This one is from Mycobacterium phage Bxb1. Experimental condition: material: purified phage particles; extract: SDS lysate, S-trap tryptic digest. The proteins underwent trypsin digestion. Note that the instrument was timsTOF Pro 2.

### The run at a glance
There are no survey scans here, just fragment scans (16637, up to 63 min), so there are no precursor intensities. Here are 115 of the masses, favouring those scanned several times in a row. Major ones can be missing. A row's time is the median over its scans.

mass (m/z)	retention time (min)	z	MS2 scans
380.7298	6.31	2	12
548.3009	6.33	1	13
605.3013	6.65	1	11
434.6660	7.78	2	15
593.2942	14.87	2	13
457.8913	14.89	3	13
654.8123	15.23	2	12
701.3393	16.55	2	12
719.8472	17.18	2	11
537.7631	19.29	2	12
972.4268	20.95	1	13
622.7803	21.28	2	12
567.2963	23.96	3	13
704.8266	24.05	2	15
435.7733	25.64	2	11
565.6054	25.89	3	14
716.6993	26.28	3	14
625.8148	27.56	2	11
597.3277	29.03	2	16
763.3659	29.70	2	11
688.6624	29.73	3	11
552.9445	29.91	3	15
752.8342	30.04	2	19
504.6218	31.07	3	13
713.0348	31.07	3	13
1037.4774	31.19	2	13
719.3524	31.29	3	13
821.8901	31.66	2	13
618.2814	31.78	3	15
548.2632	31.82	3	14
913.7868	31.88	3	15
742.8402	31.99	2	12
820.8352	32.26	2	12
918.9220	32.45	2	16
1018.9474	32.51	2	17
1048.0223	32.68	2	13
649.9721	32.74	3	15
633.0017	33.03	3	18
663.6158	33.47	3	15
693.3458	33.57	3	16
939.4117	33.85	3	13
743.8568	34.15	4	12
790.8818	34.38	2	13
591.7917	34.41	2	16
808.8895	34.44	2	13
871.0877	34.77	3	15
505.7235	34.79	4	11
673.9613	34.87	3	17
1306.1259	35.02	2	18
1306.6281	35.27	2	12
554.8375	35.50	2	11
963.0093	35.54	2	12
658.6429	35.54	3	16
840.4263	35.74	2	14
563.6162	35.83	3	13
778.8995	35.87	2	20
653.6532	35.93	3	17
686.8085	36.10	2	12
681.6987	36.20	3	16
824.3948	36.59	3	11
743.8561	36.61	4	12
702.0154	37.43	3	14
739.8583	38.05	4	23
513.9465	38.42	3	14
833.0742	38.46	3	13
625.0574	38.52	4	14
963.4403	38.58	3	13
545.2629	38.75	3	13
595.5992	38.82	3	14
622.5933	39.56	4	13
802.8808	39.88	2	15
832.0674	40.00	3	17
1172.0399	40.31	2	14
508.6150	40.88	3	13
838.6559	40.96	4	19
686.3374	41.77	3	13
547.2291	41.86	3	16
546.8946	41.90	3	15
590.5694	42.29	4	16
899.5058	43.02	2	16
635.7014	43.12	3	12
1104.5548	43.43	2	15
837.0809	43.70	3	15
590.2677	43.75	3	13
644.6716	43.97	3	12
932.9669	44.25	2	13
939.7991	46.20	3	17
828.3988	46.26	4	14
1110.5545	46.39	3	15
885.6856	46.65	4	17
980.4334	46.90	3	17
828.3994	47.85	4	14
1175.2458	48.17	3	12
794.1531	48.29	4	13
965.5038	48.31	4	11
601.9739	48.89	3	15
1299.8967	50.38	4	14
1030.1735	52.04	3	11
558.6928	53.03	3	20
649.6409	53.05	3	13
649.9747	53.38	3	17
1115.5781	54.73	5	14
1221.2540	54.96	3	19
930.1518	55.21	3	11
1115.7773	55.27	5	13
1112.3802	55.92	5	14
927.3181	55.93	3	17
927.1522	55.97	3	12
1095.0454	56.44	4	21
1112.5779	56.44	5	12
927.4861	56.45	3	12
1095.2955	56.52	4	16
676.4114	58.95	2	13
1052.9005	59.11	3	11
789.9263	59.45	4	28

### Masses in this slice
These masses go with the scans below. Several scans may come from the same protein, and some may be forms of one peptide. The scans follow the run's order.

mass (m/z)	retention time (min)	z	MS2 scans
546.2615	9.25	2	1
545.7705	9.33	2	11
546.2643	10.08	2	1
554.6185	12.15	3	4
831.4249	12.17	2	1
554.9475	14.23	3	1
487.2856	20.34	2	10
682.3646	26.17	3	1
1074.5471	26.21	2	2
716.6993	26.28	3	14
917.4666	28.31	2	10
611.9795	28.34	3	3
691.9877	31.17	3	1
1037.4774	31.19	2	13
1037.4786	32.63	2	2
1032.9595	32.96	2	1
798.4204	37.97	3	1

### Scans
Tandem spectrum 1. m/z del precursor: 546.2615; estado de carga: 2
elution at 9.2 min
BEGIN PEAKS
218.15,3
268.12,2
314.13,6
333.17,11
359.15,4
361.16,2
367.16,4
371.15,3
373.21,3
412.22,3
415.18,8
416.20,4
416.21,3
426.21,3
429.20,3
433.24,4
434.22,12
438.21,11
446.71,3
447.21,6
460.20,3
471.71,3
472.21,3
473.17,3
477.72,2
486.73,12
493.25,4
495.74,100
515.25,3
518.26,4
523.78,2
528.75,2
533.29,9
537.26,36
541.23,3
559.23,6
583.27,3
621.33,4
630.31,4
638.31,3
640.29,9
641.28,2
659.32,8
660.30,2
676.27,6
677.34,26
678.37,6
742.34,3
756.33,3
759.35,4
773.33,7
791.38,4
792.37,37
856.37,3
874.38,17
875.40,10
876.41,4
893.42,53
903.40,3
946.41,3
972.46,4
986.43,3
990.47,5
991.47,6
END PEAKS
Fragment matches: 218.15 y2, 314.13 int(PTD), 333.17 y3, 415.18 b4, 416.21 y4-H2O, 434.22 y4, 438.21 y9-H2O++, 447.21 y9++, 472.21 b5, 486.73 y10-H2O++, 495.74 y10++, 533.29 y5, 537.26 precursor-H2O++, 541.23 b6-H2O, 559.23 b6, 640.29 b7-H2O, 659.32 y7-H2O, 677.34 y7, 759.35 b8, 792.37 y8, 856.37 b9-H2O, 874.38 b9, 875.40 y9-H2O, 893.42 y9, 972.46 y10-H2O, 990.47 y10, 991.47 y10 isotope
Peptide matches:
* TPTDGSVTN[+0.9840]AK (confidence 99%)
Source protein: Minor tail protein gp31 C-terminal domain-containing protein (4, Q9B0B7)

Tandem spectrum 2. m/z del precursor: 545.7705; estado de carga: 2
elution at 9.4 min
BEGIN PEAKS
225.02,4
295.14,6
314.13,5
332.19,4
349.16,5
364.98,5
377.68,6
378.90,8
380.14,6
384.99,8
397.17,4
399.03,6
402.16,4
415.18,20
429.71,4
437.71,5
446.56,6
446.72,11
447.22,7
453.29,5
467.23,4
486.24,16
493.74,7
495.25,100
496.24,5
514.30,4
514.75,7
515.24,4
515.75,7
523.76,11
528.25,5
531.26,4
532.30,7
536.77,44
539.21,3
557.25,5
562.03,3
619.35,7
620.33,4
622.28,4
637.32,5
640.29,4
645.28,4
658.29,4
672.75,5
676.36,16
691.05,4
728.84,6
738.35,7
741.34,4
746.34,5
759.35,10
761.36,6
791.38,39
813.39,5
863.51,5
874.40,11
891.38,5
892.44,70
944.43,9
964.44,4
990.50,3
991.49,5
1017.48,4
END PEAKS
Compared with scan 1, the neutral mass is about 0.98 Da lighter. The peaks in common include scan 1's b4 and b8. Shifted by that mass, divided by the ion's charge: scan 1's y3 to 332.19, y7 to 676.36, y8 to 791.38, y9 to 892.44, y9++ to 446.72.
Fragment matches: 332.19 y3, 397.17 b4-H2O, 415.18 b4, 446.72 y9++, 486.24 y10-H2O++, 495.25 y10++, 514.30 y5-H2O, 536.77 precursor-H2O++, 640.29 b7-H2O, 676.36 y7, 741.34 b8-H2O, 759.35 b8, 791.38 y8, 892.44 y9, 944.43 b10
Peptide matches:
* TPTDGSVTNAK (confidence 99%)
Source protein: Minor tail protein gp31 C-terminal domain-containing protein (4, Q9B0B7)

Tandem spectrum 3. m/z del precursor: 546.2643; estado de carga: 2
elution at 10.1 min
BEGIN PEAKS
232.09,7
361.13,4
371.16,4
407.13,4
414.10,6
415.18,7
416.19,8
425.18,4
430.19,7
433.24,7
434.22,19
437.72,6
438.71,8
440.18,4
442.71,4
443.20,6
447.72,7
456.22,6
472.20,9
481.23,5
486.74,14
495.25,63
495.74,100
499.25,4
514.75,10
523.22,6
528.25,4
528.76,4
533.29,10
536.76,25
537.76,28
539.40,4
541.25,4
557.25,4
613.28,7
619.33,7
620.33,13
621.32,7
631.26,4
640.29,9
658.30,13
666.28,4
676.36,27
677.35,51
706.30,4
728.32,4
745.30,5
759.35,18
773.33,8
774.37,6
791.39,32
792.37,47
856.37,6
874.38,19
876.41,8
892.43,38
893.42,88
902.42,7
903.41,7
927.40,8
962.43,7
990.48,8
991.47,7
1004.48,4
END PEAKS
The same precursor as scan 1. The peaks in common include scan 1's b8, b9, y5, y7, y8, y9, y10 and y10++.
Fragment matches: 371.16 int(PTDG), 415.18 b4, 472.20 b5, 495.74 y10++, 533.29 y5, 620.33 y6, 640.29 b7-H2O, 658.30 b7, 677.35 y7, 759.35 b8, 774.37 y8-H2O, 792.37 y8, 856.37 b9-H2O, 874.38 b9, 893.42 y9, 927.40 b10-H2O, 990.48 y10
Peptide matches:
* TPTDGSVTN[+0.9840]AK (confidence 98%)
Source protein: Minor tail protein gp31 C-terminal domain-containing protein (4, Q9B0B7)

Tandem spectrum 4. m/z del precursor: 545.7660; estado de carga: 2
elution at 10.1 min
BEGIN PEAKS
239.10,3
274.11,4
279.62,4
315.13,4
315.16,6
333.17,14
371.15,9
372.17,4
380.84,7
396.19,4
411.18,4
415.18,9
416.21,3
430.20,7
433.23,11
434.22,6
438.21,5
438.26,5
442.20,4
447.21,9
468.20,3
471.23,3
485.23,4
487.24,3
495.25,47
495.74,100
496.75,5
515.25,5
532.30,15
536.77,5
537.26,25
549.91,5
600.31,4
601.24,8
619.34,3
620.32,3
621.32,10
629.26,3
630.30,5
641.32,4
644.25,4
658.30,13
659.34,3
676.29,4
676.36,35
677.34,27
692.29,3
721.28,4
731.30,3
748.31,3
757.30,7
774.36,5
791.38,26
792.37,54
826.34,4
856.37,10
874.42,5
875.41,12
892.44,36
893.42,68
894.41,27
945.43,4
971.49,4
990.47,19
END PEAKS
The same precursor as scan 2. Shared peaks include scan 2's b4, y7, y8, y9 and y10++.
Fragment matches: 315.16 y3-NH3, 371.15 int(PTDG), 396.19 y8++, 415.18 b4, 416.21 y4-NH3, 433.23 y4, 438.21 y9-NH3++, 495.25 y10++, 532.30 y5, 536.77 precursor-H2O++, 537.26 precursor-NH3++, 619.34 y6, 630.30 a7, 658.30 b7, 659.34 y7-NH3, 676.36 y7, 774.36 y8-NH3, 791.38 y8, 856.37 b9-NH3, 874.42 y9-H2O, 875.41 y9-NH3, 892.44 y9, 971.49 y10-H2O
Peptide matches:
* TPTDGSVTNAK (confidence 90%)
Source protein: Minor tail protein gp31 C-terminal domain-containing protein (4, Q9B0B7)

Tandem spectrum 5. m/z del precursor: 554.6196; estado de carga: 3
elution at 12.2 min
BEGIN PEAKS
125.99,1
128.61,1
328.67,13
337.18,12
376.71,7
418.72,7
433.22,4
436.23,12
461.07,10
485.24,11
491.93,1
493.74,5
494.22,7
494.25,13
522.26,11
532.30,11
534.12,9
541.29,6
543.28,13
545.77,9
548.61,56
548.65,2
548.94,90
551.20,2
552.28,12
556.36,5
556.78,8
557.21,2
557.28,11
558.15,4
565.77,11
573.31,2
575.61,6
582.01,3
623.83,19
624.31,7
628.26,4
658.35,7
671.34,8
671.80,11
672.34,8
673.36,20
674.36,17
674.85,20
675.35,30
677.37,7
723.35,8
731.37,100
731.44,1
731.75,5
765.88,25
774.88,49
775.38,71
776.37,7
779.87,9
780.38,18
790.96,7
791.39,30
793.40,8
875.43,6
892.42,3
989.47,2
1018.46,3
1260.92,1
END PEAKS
Compared with scan 4, the neutral mass is about 571.32 Da heavier. Recurring here: scan 4's y5, y8 and y9.
Fragment matches: 328.67 b6-NH3++, 337.18 b6++, 376.71 b7-H2O++, 436.23 b8++, 485.24 b9-NH3++, 493.74 b9++, 522.26 b10++, 532.30 y5, 545.77 y11++, 548.61 precursor-H2O+++, 548.94 precursor-NH3+++, 556.78 b11-H2O++, 557.28 b11-H2O++ isotope, 565.77 b11++, 623.83 y12++, 658.35 y7-H2O, 673.36 b6, 674.36 y13++, 731.37 y14++, 765.88 y15-H2O++, 774.88 y15++, 775.38 y15++ isotope, 791.39 y8, 892.42 y9
Peptide matches:
* LSNTRTPTDGSVTNAK (confidence 99%)
Source protein: Minor tail protein gp31 C-terminal domain-containing protein (4, Q9B0B7)

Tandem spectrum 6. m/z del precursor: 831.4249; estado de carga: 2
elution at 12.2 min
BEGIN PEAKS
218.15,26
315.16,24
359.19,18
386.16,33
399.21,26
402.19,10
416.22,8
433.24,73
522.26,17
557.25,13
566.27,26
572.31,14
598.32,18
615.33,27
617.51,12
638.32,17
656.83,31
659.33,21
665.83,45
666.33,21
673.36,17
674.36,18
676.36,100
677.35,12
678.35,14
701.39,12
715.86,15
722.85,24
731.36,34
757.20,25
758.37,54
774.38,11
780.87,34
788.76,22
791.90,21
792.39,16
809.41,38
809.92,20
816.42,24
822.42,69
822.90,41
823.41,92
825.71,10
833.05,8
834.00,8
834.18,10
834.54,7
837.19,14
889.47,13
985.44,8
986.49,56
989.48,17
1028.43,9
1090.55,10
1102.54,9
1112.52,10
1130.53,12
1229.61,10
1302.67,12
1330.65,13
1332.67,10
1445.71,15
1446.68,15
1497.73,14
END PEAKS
Same neutral mass as scan 5, at another charge and at about the same time. The peaks in common include that scan's b6, b10++, y13++ and y14++.
Fragment matches: 218.15 y2, 315.16 b3, 402.19 int(SVTN), 416.22 b4, 433.24 y4, 522.26 b10++, 557.25 b11-NH3++, 572.31 b5, 656.83 b13-H2O++, 659.33 y7-NH3, 665.83 b13++, 673.36 b6, 674.36 y13++, 676.36 y7, 722.85 b14++, 731.36 y14++, 758.37 b15++, 822.42 precursor-H2O++, 822.90 precursor-NH3++, 986.49 b9, 989.48 y10, 1090.55 y11, 1102.54 a11, 1112.52 b11-H2O, 1130.53 b11, 1229.61 b12, 1330.65 b13, 1497.73 b15-H2O
Peptide matches:
* LSNTRTPTDGSVTNAK (confidence 99%)
Source protein: Minor tail protein gp31 C-terminal domain-containing protein (4, Q9B0B7)

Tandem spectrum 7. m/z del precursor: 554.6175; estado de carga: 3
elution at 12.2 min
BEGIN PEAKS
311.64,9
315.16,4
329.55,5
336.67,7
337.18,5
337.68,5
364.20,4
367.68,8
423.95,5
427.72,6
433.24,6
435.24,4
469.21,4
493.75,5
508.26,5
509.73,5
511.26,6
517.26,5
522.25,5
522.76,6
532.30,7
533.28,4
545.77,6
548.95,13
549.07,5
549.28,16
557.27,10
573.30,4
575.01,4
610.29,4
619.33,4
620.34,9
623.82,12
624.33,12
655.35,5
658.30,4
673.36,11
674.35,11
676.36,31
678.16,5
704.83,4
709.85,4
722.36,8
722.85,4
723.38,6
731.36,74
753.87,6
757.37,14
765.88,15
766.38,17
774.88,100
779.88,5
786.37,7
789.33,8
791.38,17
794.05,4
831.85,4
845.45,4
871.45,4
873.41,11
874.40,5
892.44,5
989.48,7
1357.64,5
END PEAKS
Same neutral mass as scan 6, at another charge and at about the same time. The peaks in common include scan 6's b6, b10++, b14++, y4, y7, y10, y13++ and y14++.
Fragment matches: 315.16 b3, 337.18 b6++, 427.72 b8-NH3++, 433.24 y4, 493.75 b9++, 522.25 b10++, 522.76 b10++ isotope, 532.30 y5, 545.77 y11++, 548.95 precursor-NH3+++, 557.27 b11-NH3++, 619.33 y6, 623.82 y12++, 624.33 y12++ isotope, 655.35 b6-H2O, 673.36 b6, 674.35 y13++, 676.36 y7, 722.36 y14-H2O++, 722.85 b14++, 731.36 y14++, 765.88 y15-H2O++, 766.38 y15-NH3++, 774.88 y15++, 791.38 y8, 871.45 b8, 892.44 y9, 989.48 y10
Peptide matches:
* LSNTRTPTDGSVTNAK (confidence 99%)
Source protein: Minor tail protein gp31 C-terminal domain-containing protein (4, Q9B0B7)

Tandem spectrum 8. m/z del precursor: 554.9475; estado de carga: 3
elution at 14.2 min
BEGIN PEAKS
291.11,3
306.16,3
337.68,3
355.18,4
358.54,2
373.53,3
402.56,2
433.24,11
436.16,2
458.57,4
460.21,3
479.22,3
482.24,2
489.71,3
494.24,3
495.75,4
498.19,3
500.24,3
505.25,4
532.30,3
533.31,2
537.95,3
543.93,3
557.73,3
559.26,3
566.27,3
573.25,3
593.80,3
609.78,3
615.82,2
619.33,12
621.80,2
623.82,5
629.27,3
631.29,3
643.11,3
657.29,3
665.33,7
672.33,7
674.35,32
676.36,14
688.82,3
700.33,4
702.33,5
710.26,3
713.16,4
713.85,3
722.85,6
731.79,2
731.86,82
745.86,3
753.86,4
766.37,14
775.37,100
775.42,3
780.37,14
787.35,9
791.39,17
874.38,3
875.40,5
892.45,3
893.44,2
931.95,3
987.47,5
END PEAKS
Relative to scan 5, this peptide measures about 0.98 Da heavier. Recurring here: scan 5's y5, y8 and y12++. Moved by the same mass, divided by the ion's charge: that scan's b6 to 674.35, b6++ to 337.68, b9++ to 494.24, b11++ to 566.27, y14++ to 731.86.
Fragment matches: 337.68 b6++, 433.24 y4, 494.24 b9++, 532.30 y5, 566.27 b11++, 619.33 y6, 623.82 y12++, 665.33 y13-H2O++, 674.35 b6, 676.36 y7, 722.85 y14-H2O++, 731.86 y14++, 766.37 y15-H2O++, 775.37 y15++, 791.39 y8, 875.40 y9-NH3, 892.45 y9, 987.47 b9
Peptide matches:
* LSN[+0.9840]TRTPTDGSVTNAK (confidence 95%)
Source protein: Minor tail protein gp31 C-terminal domain-containing protein (4, Q9B0B7)

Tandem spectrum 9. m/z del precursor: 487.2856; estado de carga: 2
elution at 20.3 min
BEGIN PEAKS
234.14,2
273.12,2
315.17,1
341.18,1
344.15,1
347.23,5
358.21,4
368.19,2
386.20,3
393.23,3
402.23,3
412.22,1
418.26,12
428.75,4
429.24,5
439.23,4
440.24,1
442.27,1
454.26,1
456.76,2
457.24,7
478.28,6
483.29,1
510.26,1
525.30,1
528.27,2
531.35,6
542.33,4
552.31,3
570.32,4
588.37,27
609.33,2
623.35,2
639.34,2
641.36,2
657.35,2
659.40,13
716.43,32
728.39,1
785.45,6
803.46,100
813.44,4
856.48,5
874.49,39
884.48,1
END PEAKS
Fragment matches: 234.14 y2, 273.12 int(SGAG), 315.17 b4, 347.23 y3, 358.21 a5, 368.19 b5-H2O, 386.20 b5, 393.23 y9-H2O++, 402.23 y9++, 418.26 y4, 428.75 y10-H2O++, 478.28 precursor-H2O++, 531.35 y5, 588.37 y6, 609.33 b8-H2O, 659.40 y7, 716.43 y8, 785.45 y9-H2O, 803.46 y9, 856.48 y10-H2O, 874.49 y10
Peptide matches:
* VASGAGIALSK (confidence 99%)
Source protein: Minor tail protein gp31 C-terminal domain-containing protein (4, Q9B0B7)

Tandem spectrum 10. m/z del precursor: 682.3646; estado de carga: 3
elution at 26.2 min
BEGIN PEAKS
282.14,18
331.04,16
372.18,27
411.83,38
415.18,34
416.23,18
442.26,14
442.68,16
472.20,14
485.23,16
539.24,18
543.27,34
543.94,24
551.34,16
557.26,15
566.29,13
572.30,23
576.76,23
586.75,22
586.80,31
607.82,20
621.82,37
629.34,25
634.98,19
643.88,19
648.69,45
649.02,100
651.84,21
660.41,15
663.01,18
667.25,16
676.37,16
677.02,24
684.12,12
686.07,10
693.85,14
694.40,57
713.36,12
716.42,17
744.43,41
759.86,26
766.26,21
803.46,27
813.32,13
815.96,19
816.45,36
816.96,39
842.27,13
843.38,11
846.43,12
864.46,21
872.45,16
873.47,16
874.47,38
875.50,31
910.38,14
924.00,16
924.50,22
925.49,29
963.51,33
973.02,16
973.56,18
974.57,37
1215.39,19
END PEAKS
Against scan 1, this peptide measures about 953.56 Da heavier. Shared peaks include scan 1's b4 and b5. Shifted by that mass, divided by the ion's charge: that scan's y9++ to 924.00 (y20++ here).
Fragment matches: 282.14 b3-H2O, 415.18 b4, 472.20 b5, 551.34 y12++, 557.26 int(PTDGSV), 621.82 b13++, 643.88 y14++, 648.69 y21+++, 649.02 y21+++ isotope, 676.37 precursor-H2O+++, 693.85 b15++, 694.40 y15++, 716.42 y8, 803.46 y9, 815.96 y18++, 864.46 y19-H2O++, 873.47 y19++, 924.00 y20++, 924.50 y20++ isotope, 963.51 y21-H2O++, 973.56 y11
Peptide matches:
* TPTDGSVTNAKVASGAGIALSK (confidence 99%)
Source protein: Minor tail protein gp31 C-terminal domain-containing protein (4, Q9B0B7)

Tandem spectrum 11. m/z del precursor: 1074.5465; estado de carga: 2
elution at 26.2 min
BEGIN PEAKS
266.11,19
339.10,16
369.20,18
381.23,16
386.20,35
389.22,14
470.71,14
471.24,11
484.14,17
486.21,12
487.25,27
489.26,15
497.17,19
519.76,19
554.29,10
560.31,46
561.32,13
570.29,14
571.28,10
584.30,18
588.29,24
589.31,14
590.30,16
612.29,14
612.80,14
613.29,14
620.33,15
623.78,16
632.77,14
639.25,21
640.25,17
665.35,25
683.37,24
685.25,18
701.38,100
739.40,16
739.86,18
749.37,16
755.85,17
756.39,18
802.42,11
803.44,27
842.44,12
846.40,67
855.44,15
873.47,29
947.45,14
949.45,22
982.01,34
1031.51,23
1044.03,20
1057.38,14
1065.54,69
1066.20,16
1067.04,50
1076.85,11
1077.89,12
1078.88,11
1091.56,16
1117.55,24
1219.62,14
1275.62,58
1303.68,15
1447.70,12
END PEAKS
Fragment matches: 386.20 b4, 487.25 b5, 560.31 y5, 570.29 b6-H2O, 571.28 b6-NH3, 588.29 b6, 683.37 b7-H2O, 701.38 b7, 802.42 b8, 842.44 b19-H2O++, 846.40 y9, 855.44 b9-H2O, 873.47 b9, 947.45 y10, 1031.51 b11, 1065.54 precursor-H2O++, 1117.55 y12, 1275.62 y14, 1447.70 y16
Peptide matches:
* ADKATTITAGTGLTGGGDLSANR (confidence 90%)
Source protein: Minor tail protein gp31 C-terminal domain-containing protein (4, Q9B0B7)

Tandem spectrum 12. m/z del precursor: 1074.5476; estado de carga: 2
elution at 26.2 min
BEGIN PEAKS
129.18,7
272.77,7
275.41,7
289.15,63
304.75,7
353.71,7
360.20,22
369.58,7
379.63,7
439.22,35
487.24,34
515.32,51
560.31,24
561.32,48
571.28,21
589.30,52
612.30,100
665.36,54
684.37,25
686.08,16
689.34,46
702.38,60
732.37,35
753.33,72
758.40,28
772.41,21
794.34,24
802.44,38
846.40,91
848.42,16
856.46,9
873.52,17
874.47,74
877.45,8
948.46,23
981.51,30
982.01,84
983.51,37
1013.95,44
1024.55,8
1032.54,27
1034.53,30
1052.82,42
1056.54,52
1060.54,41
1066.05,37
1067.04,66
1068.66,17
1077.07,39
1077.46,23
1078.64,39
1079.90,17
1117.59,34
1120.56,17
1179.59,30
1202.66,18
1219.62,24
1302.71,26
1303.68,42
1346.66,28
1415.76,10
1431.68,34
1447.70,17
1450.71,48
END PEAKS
Same precursor as scan 11 and at about the same time. The peaks in common include scan 11's y5, y9 and y16.
Fragment matches: 360.20 y3, 560.31 y5, 571.28 b6-NH3, 684.37 b7-NH3, 732.37 y7, 802.44 b8, 846.40 y9, 981.51 y21++, 1060.54 y11, 1066.05 precursor-NH3++, 1302.71 b14, 1346.66 y15, 1447.70 y16
Peptide matches:
* ADKATTITAGTGLTGGGDLSANR (confidence 90%)
Source protein: Minor tail protein gp31 C-terminal domain-containing protein (4, Q9B0B7)

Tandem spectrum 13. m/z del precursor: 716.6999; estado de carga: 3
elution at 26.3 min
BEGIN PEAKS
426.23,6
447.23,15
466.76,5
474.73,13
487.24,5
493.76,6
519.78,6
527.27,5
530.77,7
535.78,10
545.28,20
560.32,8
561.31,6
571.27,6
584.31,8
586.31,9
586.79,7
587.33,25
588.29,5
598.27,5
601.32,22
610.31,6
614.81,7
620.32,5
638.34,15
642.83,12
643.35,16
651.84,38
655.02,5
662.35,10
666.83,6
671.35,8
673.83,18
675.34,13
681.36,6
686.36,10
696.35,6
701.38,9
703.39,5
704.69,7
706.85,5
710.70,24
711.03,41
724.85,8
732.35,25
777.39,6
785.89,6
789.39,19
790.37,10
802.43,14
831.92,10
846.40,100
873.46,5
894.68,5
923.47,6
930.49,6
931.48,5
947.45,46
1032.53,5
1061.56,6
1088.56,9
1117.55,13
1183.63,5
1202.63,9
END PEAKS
The same neutral mass as scan 11, at another charge and at about the same time. The peaks in common include scan 11's b5, b7, b8, b9, y5, y9, y10 and y12.
Fragment matches: 447.23 y4, 487.24 b5, 530.77 y11++, 535.78 b12-H2O++, 560.32 y5, 571.27 b6-NH3, 601.32 b13++, 642.83 b14-H2O++, 651.84 b14++, 671.35 b15-H2O++, 673.83 y15++, 675.34 y6, 701.38 b7, 710.70 precursor-H2O+++, 711.03 precursor-NH3+++, 732.35 y7, 785.89 b18-H2O++, 789.39 y8, 802.43 b8, 846.40 y9, 873.46 b9, 930.49 b10, 947.45 y10, 1088.56 b12, 1117.55 y12, 1183.63 b13-H2O
Peptide matches:
* ADKATTITAGTGLTGGGDLSANR (confidence 99%)
Source protein: Minor tail protein gp31 C-terminal domain-containing protein (4, Q9B0B7)

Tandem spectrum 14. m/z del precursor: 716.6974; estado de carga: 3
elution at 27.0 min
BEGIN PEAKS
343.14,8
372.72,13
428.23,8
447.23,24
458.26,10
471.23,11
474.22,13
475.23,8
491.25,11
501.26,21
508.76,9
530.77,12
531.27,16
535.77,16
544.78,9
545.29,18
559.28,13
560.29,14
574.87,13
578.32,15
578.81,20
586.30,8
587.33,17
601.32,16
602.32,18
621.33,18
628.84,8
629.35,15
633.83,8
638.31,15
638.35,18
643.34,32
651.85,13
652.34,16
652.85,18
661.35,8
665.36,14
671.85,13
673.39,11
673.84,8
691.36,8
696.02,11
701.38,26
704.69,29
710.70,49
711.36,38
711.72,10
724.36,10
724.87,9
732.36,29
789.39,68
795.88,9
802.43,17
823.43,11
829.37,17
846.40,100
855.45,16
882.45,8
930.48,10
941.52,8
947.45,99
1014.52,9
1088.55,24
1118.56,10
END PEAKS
The same precursor as scan 13. The peaks in common include that scan's b14++, y4, y7, y8, y9, y10, y11++ and y15++.
Fragment matches: 428.23 b9-H2O++, 447.23 y4, 530.77 y11++, 535.77 b12-H2O++, 544.78 b12++, 559.28 y12++, 601.32 b13++, 638.31 y14++, 651.85 b14++, 652.34 b14++ isotope, 652.85 b14++ 2nd isotope, 671.85 b15-NH3++, 673.39 a7, 673.84 y15++, 701.38 b7, 710.70 precursor-H2O+++, 724.36 y16++, 732.36 y7, 789.39 y8, 802.43 b8, 829.37 y9-NH3, 846.40 y9, 855.45 b9-H2O, 930.48 b10, 947.45 y10, 1088.55 b12
Peptide matches:
* ADKATTITAGTGLTGGGDLSANR (confidence 99%)
Source protein: Minor tail protein gp31 C-terminal domain-containing protein (4, Q9B0B7)

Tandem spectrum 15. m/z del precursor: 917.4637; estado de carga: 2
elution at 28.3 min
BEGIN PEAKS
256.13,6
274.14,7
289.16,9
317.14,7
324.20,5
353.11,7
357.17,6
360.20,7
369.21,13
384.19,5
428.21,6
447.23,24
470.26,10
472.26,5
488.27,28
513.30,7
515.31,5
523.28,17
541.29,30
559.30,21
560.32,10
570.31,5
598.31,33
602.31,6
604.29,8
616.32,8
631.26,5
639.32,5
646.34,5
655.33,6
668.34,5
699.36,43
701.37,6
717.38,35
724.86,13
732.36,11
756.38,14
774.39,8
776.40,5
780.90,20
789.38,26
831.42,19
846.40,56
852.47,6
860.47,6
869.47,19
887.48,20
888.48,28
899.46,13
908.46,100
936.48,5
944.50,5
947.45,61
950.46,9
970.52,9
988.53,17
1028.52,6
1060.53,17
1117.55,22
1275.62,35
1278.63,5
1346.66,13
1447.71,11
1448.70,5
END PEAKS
Compared with scan 14, the neutral mass is about 314.16 Da lighter. The peaks in common include scan 14's y4, y7, y8, y9 and y10. Shifted by that mass: that scan's b8 to 488.27 (b5 here), b10 to 616.32 (b7 here), b12 to 774.39 (b9 here).
Fragment matches: 256.13 b3-H2O, 274.14 b3, 289.16 y2, 360.20 y3, 369.21 b4-H2O, 447.23 y4, 470.26 b5-H2O, 488.27 b5, 541.29 b6-H2O, 559.30 b6, 560.32 y5, 598.31 b7-H2O, 616.32 b7, 699.36 b8-H2O, 717.38 b8, 732.36 y7, 756.38 b9-H2O, 774.39 b9, 780.90 y17++, 789.38 y8, 831.42 y18++, 846.40 y9, 869.47 b10-H2O, 887.48 b10, 908.46 precursor-H2O++, 947.45 y10, 970.52 b11-H2O, 988.53 b11, 1060.53 y11, 1117.55 y12, 1275.62 y14, 1346.66 y15, 1447.71 y16
Peptide matches:
* ATTITAGTGLTGGGDLSANR (confidence 99%)
Source protein: Minor tail protein gp31 C-terminal domain-containing protein (4, Q9B0B7)

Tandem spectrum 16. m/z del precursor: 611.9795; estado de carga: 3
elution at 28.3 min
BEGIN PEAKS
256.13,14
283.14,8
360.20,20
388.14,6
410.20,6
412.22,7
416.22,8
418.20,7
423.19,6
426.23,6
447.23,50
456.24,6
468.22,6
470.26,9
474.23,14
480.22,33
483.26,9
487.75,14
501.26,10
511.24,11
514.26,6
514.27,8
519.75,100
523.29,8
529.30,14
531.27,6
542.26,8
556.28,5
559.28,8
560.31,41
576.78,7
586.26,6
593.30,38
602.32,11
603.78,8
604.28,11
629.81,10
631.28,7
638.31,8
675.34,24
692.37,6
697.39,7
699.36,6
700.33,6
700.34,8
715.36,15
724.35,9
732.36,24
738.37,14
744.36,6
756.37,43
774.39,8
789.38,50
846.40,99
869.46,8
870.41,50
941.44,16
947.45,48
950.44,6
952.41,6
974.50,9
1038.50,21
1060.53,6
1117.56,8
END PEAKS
The same neutral mass as scan 15, at another charge and at about the same time. Recurring here: that scan's y4, y5, y7, y8, y9, y10, y11 and y12.
Fragment matches: 256.13 b3-H2O, 360.20 y3, 447.23 y4, 470.26 b5-H2O, 474.23 y10++, 559.28 y12++, 560.31 y5, 638.31 y14++, 675.34 y6, 699.36 b8-H2O, 724.35 y16++, 732.36 y7, 789.38 y8, 846.40 y9, 869.46 b10-H2O, 947.45 y10, 1060.53 y11, 1117.56 y12
Peptide matches:
* ATTITAGTGLTGGGDLSANR (confidence 99%)
Source protein: Minor tail protein gp31 C-terminal domain-containing protein (4, Q9B0B7)
Likely co-fragmented peptide: ANPANYLGTM[+15.9949]R (2+, m/z 612.29): 283.14 b3, 468.22 b5, 480.22 y4, 593.30 y5, 631.28 b6, 744.36 b7, 870.41 y7, 941.44 y8, 1038.50 y9

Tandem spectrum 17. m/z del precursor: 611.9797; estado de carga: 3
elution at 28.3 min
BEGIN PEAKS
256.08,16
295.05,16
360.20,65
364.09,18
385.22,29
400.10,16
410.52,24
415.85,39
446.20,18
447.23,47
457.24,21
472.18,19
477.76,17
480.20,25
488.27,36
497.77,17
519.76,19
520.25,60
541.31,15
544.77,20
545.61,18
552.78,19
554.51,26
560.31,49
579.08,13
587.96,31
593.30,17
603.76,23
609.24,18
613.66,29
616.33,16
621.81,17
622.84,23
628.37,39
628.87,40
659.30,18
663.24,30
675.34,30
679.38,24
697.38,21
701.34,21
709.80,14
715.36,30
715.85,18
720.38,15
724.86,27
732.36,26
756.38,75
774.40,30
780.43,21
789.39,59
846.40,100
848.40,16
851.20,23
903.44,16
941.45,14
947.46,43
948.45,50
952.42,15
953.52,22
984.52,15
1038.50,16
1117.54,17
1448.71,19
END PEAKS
The same precursor as scan 16 and at about the same time. Shared peaks include scan 16's y4, y5, y6, y7, y8, y9, y10 and y12.
Fragment matches: 360.20 y3, 447.23 y4, 488.27 b5, 541.31 b6-H2O, 560.31 y5, 616.33 b7, 675.34 y6, 715.36 y16-H2O++, 715.85 y16-NH3++, 732.36 y7, 756.38 b9-H2O, 774.40 b9, 789.39 y8, 846.40 y9, 947.46 y10, 1117.54 y12
Peptide matches:
* ATTITAGTGLTGGGDLSANR (confidence 99%)
Source protein: Minor tail protein gp31 C-terminal domain-containing protein (4, Q9B0B7)

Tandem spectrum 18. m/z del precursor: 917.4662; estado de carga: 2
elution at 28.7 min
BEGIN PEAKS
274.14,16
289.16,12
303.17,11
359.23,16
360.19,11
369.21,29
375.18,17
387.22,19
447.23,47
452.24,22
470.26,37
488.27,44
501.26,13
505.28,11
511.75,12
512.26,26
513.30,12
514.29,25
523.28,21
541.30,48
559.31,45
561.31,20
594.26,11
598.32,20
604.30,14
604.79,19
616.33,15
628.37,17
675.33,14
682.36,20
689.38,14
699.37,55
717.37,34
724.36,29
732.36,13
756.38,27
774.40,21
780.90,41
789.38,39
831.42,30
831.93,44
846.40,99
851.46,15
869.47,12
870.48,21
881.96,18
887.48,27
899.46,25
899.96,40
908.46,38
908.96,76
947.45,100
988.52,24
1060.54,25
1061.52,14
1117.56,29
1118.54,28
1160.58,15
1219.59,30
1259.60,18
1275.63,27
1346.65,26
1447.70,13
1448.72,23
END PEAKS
Same neutral mass as scan 17, at another charge and at about the same time. Shared peaks include that scan's b9, y4, y6, y7, y8, y9, y10 and y12.
Fragment matches: 274.14 b3, 369.21 b4-H2O, 387.22 b4, 447.23 y4, 470.26 b5-H2O, 488.27 b5, 541.30 b6-H2O, 559.31 b6, 598.32 b7-H2O, 616.33 b7, 675.33 y6, 689.38 a8, 699.37 b8-H2O, 717.37 b8, 724.36 y16++, 732.36 y7, 756.38 b9-H2O, 774.40 b9, 780.90 y17++, 789.38 y8, 831.42 y18++, 846.40 y9, 869.47 b10-H2O, 881.96 y19++, 887.48 b10, 908.46 precursor-H2O++, 908.96 precursor-NH3++, 947.45 y10, 988.52 b11, 1060.54 y11, 1117.56 y12, 1275.63 y14, 1346.65 y15, 1447.70 y16
Peptide matches:
* ATTITAGTGLTGGGDLSANR (confidence 99%)
Source protein: Minor tail protein gp31 C-terminal domain-containing protein (4, Q9B0B7)

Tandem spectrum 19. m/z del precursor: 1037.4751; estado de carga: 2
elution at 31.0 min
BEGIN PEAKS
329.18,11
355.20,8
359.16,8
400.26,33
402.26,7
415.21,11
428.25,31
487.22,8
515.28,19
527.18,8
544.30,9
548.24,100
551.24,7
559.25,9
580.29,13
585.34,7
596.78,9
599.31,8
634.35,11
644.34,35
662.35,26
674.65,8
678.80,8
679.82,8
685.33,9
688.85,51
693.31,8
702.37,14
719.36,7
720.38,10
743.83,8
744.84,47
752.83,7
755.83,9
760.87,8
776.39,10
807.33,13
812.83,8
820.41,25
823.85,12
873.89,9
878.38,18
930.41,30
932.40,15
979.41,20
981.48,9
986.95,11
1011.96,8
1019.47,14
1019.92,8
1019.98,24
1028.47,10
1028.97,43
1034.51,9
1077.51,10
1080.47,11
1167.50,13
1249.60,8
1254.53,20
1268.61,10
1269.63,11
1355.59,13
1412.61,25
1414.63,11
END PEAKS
Fragment matches: 329.18 b3, 359.16 y3-H2O, 400.26 a4, 428.25 b4, 515.28 b5, 548.24 y5, 634.35 a6, 644.34 b6-H2O, 662.35 b6, 719.36 b7, 807.33 y7, 820.41 b8, 823.85 y16++, 878.38 y8, 930.41 y18++, 979.41 y9, 986.95 y19++, 1028.47 precursor-H2O++, 1028.97 precursor-NH3++, 1077.51 b11-H2O, 1080.47 y10, 1167.50 y11, 1249.60 b13-H2O, 1254.53 y12, 1355.59 y13, 1412.61 y14
Peptide matches:
* TLNVSFGTSSTTAC[+57.0215]VGNDSR (confidence 99%)
Source protein: Minor tail protein gp31 C-terminal domain-containing protein (4, Q9B0B7)

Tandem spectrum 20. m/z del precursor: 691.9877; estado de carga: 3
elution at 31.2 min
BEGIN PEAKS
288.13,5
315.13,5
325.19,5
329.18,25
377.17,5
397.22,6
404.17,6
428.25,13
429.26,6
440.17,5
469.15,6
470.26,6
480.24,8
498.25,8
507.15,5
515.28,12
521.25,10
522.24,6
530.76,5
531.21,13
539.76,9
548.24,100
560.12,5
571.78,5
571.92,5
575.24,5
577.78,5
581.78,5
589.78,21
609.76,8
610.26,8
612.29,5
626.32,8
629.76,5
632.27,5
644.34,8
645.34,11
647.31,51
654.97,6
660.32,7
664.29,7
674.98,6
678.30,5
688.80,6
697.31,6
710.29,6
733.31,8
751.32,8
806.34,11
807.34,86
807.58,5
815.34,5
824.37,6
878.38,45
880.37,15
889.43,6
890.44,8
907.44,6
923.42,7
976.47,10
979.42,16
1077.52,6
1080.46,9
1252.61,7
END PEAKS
The same neutral mass as scan 19, at another charge and at about the same time. Shared peaks include that scan's b3, b4, b5, y5, y7, y8, y9 and y10.
Fragment matches: 329.18 b3, 377.17 y3, 404.17 y7++, 428.25 b4, 498.25 b5-NH3, 515.28 b5, 531.21 y5-NH3, 548.24 y5, 575.24 y11-H2O++, 644.34 b6-H2O, 647.31 y6, 678.30 y13++, 807.34 y7, 815.34 y16-NH3++, 878.38 y8, 889.43 b9-H2O, 890.44 b9-NH3, 907.44 b9, 976.47 b10-H2O, 979.42 y9, 1077.52 b11-H2O, 1080.46 y10
Peptide matches:
* TLNVSFGTSSTTAC[+57.0215]VGNDSR (confidence 99%)
Source protein: Minor tail protein gp31 C-terminal domain-containing protein (4, Q9B0B7)

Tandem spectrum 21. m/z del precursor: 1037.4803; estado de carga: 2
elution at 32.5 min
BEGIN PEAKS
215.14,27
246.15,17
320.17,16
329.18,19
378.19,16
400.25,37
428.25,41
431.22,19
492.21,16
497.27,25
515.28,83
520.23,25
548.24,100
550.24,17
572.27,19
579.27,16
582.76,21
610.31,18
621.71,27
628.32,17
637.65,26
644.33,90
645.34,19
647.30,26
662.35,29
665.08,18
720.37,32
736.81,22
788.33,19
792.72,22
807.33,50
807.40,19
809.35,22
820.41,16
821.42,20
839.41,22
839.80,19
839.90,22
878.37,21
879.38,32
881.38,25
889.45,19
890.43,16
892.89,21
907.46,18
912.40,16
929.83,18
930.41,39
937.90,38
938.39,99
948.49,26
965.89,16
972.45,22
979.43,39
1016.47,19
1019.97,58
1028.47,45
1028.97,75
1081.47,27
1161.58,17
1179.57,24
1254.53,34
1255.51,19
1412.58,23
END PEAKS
The same neutral mass as scan 20, in a different charge state. The peaks in common include that scan's b4, b5, b9, y5, y6, y7, y8 and y9.
Fragment matches: 215.14 b2, 329.18 b3, 400.25 a4, 428.25 b4, 497.27 b5-H2O, 515.28 b5, 548.24 y5, 644.33 b6-H2O, 647.30 y6, 662.35 b6, 807.33 y7, 820.41 b8, 878.37 y8, 889.45 b9-H2O, 890.43 b9-NH3, 907.46 b9, 930.41 y18++, 979.43 y9, 1028.47 precursor-H2O++, 1028.97 precursor-NH3++, 1179.57 b12-NH3, 1254.53 y12, 1412.58 y14
Peptide matches:
* TLNVSFGTSSTTAC[+57.0215]VGNDSR (confidence 99%)
Source protein: Minor tail protein gp31 C-terminal domain-containing protein (4, Q9B0B7)

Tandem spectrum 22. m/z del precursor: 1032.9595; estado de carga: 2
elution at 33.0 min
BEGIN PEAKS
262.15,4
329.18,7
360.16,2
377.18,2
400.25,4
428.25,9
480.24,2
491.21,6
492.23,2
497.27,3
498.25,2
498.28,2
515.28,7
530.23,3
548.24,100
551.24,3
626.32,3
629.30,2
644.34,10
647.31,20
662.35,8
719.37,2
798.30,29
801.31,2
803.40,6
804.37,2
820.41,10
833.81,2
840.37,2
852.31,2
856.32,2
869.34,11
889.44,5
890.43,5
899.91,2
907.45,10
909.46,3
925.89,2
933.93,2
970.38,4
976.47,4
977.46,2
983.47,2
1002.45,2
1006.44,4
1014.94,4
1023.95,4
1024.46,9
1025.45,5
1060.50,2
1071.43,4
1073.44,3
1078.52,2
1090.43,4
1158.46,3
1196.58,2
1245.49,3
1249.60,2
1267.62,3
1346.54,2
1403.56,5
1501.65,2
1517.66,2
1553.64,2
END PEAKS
Relative to scan 19, the neutral mass is about 9.03 Da lighter. Recurring here: that scan's b3, b4, b5, b6, b7, b8 and y5. Moved by the same mass: scan 19's y7 to 798.30, y8 to 869.34, y9 to 970.38, y10 to 1071.43, y11 to 1158.46.
Fragment matches: 262.15 y2, 329.18 b3, 360.16 y3-NH3, 377.18 y3, 400.25 a4, 428.25 b4, 491.21 y4, 497.27 b5-H2O, 498.25 b5-NH3, 515.28 b5, 530.23 y5-H2O, 548.24 y5, 629.30 y6-H2O, 644.34 b6-H2O, 647.31 y6, 662.35 b6, 719.37 b7, 798.30 y7, 803.40 b8-NH3, 820.41 b8, 852.31 y8-NH3, 869.34 y8, 889.44 b9-H2O, 890.43 b9-NH3, 907.45 b9, 925.89 y18++, 970.38 y9, 976.47 b10-H2O, 977.46 b10-NH3, 1023.95 precursor-H2O++, 1024.46 precursor-NH3++, 1071.43 y10, 1078.52 b11-NH3, 1158.46 y11, 1196.58 b12, 1245.49 y12, 1249.60 b13-H2O, 1267.62 b13, 1346.54 y13, 1403.56 y14, 1517.66 b15
Peptide matches:
* TLNVSFGTSSTTAC[+47.9847]VGNDSR (confidence 90%)
Source protein: Minor tail protein gp31 C-terminal domain-containing protein (4, Q9B0B7)

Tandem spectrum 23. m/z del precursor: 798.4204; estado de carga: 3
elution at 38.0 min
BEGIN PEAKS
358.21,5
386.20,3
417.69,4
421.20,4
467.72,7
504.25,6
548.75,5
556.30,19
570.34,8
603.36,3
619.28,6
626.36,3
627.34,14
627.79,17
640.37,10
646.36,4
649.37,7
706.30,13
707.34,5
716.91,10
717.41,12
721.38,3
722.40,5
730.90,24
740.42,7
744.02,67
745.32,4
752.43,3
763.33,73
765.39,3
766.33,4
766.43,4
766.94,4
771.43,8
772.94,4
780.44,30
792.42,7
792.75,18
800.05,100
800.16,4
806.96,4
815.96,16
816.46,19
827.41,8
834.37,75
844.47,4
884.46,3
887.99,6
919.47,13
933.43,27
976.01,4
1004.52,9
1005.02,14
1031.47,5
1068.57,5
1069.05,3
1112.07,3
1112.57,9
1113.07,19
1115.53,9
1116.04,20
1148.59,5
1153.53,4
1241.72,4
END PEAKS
Fragment matches: 358.21 a5, 386.20 b5, 417.69 y9++, 421.20 int(TGYV), 504.25 y5, 548.75 y11++, 556.30 b7, 570.34 b13++, 619.28 y6, 627.34 b8, 627.79 y13++, 640.37 b15-H2O++, 649.37 b15++, 706.30 y7, 722.40 b16-NH3++, 730.90 b16++, 740.42 b9, 745.32 y8-H2O, 763.33 y8, 765.39 y25+++, 771.43 b17-H2O++, 780.44 b17++, 792.42 precursor-H2O+++, 792.75 precursor-NH3+++, 806.96 b18-H2O++, 815.96 b18++, 816.46 b18++ isotope, 827.41 y17++, 834.37 y9, 844.47 b19++, 887.99 b20++, 919.47 y19++, 933.43 y10, 976.01 y20++, 1004.52 y21++, 1005.02 y21++ isotope, 1068.57 y23++, 1112.07 y24++, 1112.57 y24++ isotope, 1113.07 y24++ 2nd isotope, 1153.53 y12
Peptide matches:
* VASGAGIALSKLATGYVAGSDNSGAR (confidence 99%)
Source protein: Minor tail protein gp31 C-terminal domain-containing protein (4, Q9B0B7)

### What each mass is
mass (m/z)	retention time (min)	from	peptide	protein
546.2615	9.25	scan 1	TPTDGSVTN[+0.9840]AK	Minor tail protein gp31 C-terminal domain-containing protein (Q9B0B7)
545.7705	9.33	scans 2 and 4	TPTDGSVTNAK	Minor tail protein gp31 C-terminal domain-containing protein (Q9B0B7)
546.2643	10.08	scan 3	TPTDGSVTN[+0.9840]AK	Minor tail protein gp31 C-terminal domain-containing protein (Q9B0B7)
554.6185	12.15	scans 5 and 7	LSNTRTPTDGSVTNAK	Minor tail protein gp31 C-terminal domain-containing protein (Q9B0B7)
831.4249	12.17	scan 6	LSNTRTPTDGSVTNAK	Minor tail protein gp31 C-terminal domain-containing protein (Q9B0B7)
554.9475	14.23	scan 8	LSN[+0.9840]TRTPTDGSVTNAK	Minor tail protein gp31 C-terminal domain-containing protein (Q9B0B7)
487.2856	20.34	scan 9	VASGAGIALSK	Minor tail protein gp31 C-terminal domain-containing protein (Q9B0B7)
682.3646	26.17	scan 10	TPTDGSVTNAKVASGAGIALSK	Minor tail protein gp31 C-terminal domain-containing protein (Q9B0B7)
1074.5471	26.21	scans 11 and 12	ADKATTITAGTGLTGGGDLSANR	Minor tail protein gp31 C-terminal domain-containing protein (Q9B0B7)
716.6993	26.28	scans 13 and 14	ADKATTITAGTGLTGGGDLSANR	Minor tail protein gp31 C-terminal domain-containing protein (Q9B0B7)
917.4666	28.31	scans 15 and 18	ATTITAGTGLTGGGDLSANR	Minor tail protein gp31 C-terminal domain-containing protein (Q9B0B7)
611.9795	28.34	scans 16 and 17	ATTITAGTGLTGGGDLSANR	Minor tail protein gp31 C-terminal domain-containing protein (Q9B0B7)
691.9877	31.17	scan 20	TLNVSFGTSSTTAC[+57.0215]VGNDSR	Minor tail protein gp31 C-terminal domain-containing protein (Q9B0B7)
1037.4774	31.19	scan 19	TLNVSFGTSSTTAC[+57.0215]VGNDSR	Minor tail protein gp31 C-terminal domain-containing protein (Q9B0B7)
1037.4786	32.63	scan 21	TLNVSFGTSSTTAC[+57.0215]VGNDSR	Minor tail protein gp31 C-terminal domain-containing protein (Q9B0B7)
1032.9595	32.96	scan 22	TLNVSFGTSSTTAC[+47.9847]VGNDSR	Minor tail protein gp31 C-terminal domain-containing protein (Q9B0B7)
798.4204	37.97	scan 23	VASGAGIALSKLATGYVAGSDNSGAR	Minor tail protein gp31 C-terminal domain-containing protein (Q9B0B7)

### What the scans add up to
- Scans 1, 2, 3, 4, 5, 6, 7, 8, 9, 10, 11, 12, 13, 14, 15, 16, 17, 18, 19, 20, 21, 22 and 23: 8 peptides of Minor tail protein gp31 C-terminal domain-containing protein (4, Q9B0B7). These scans cover residues 244-328 of its 356 residues.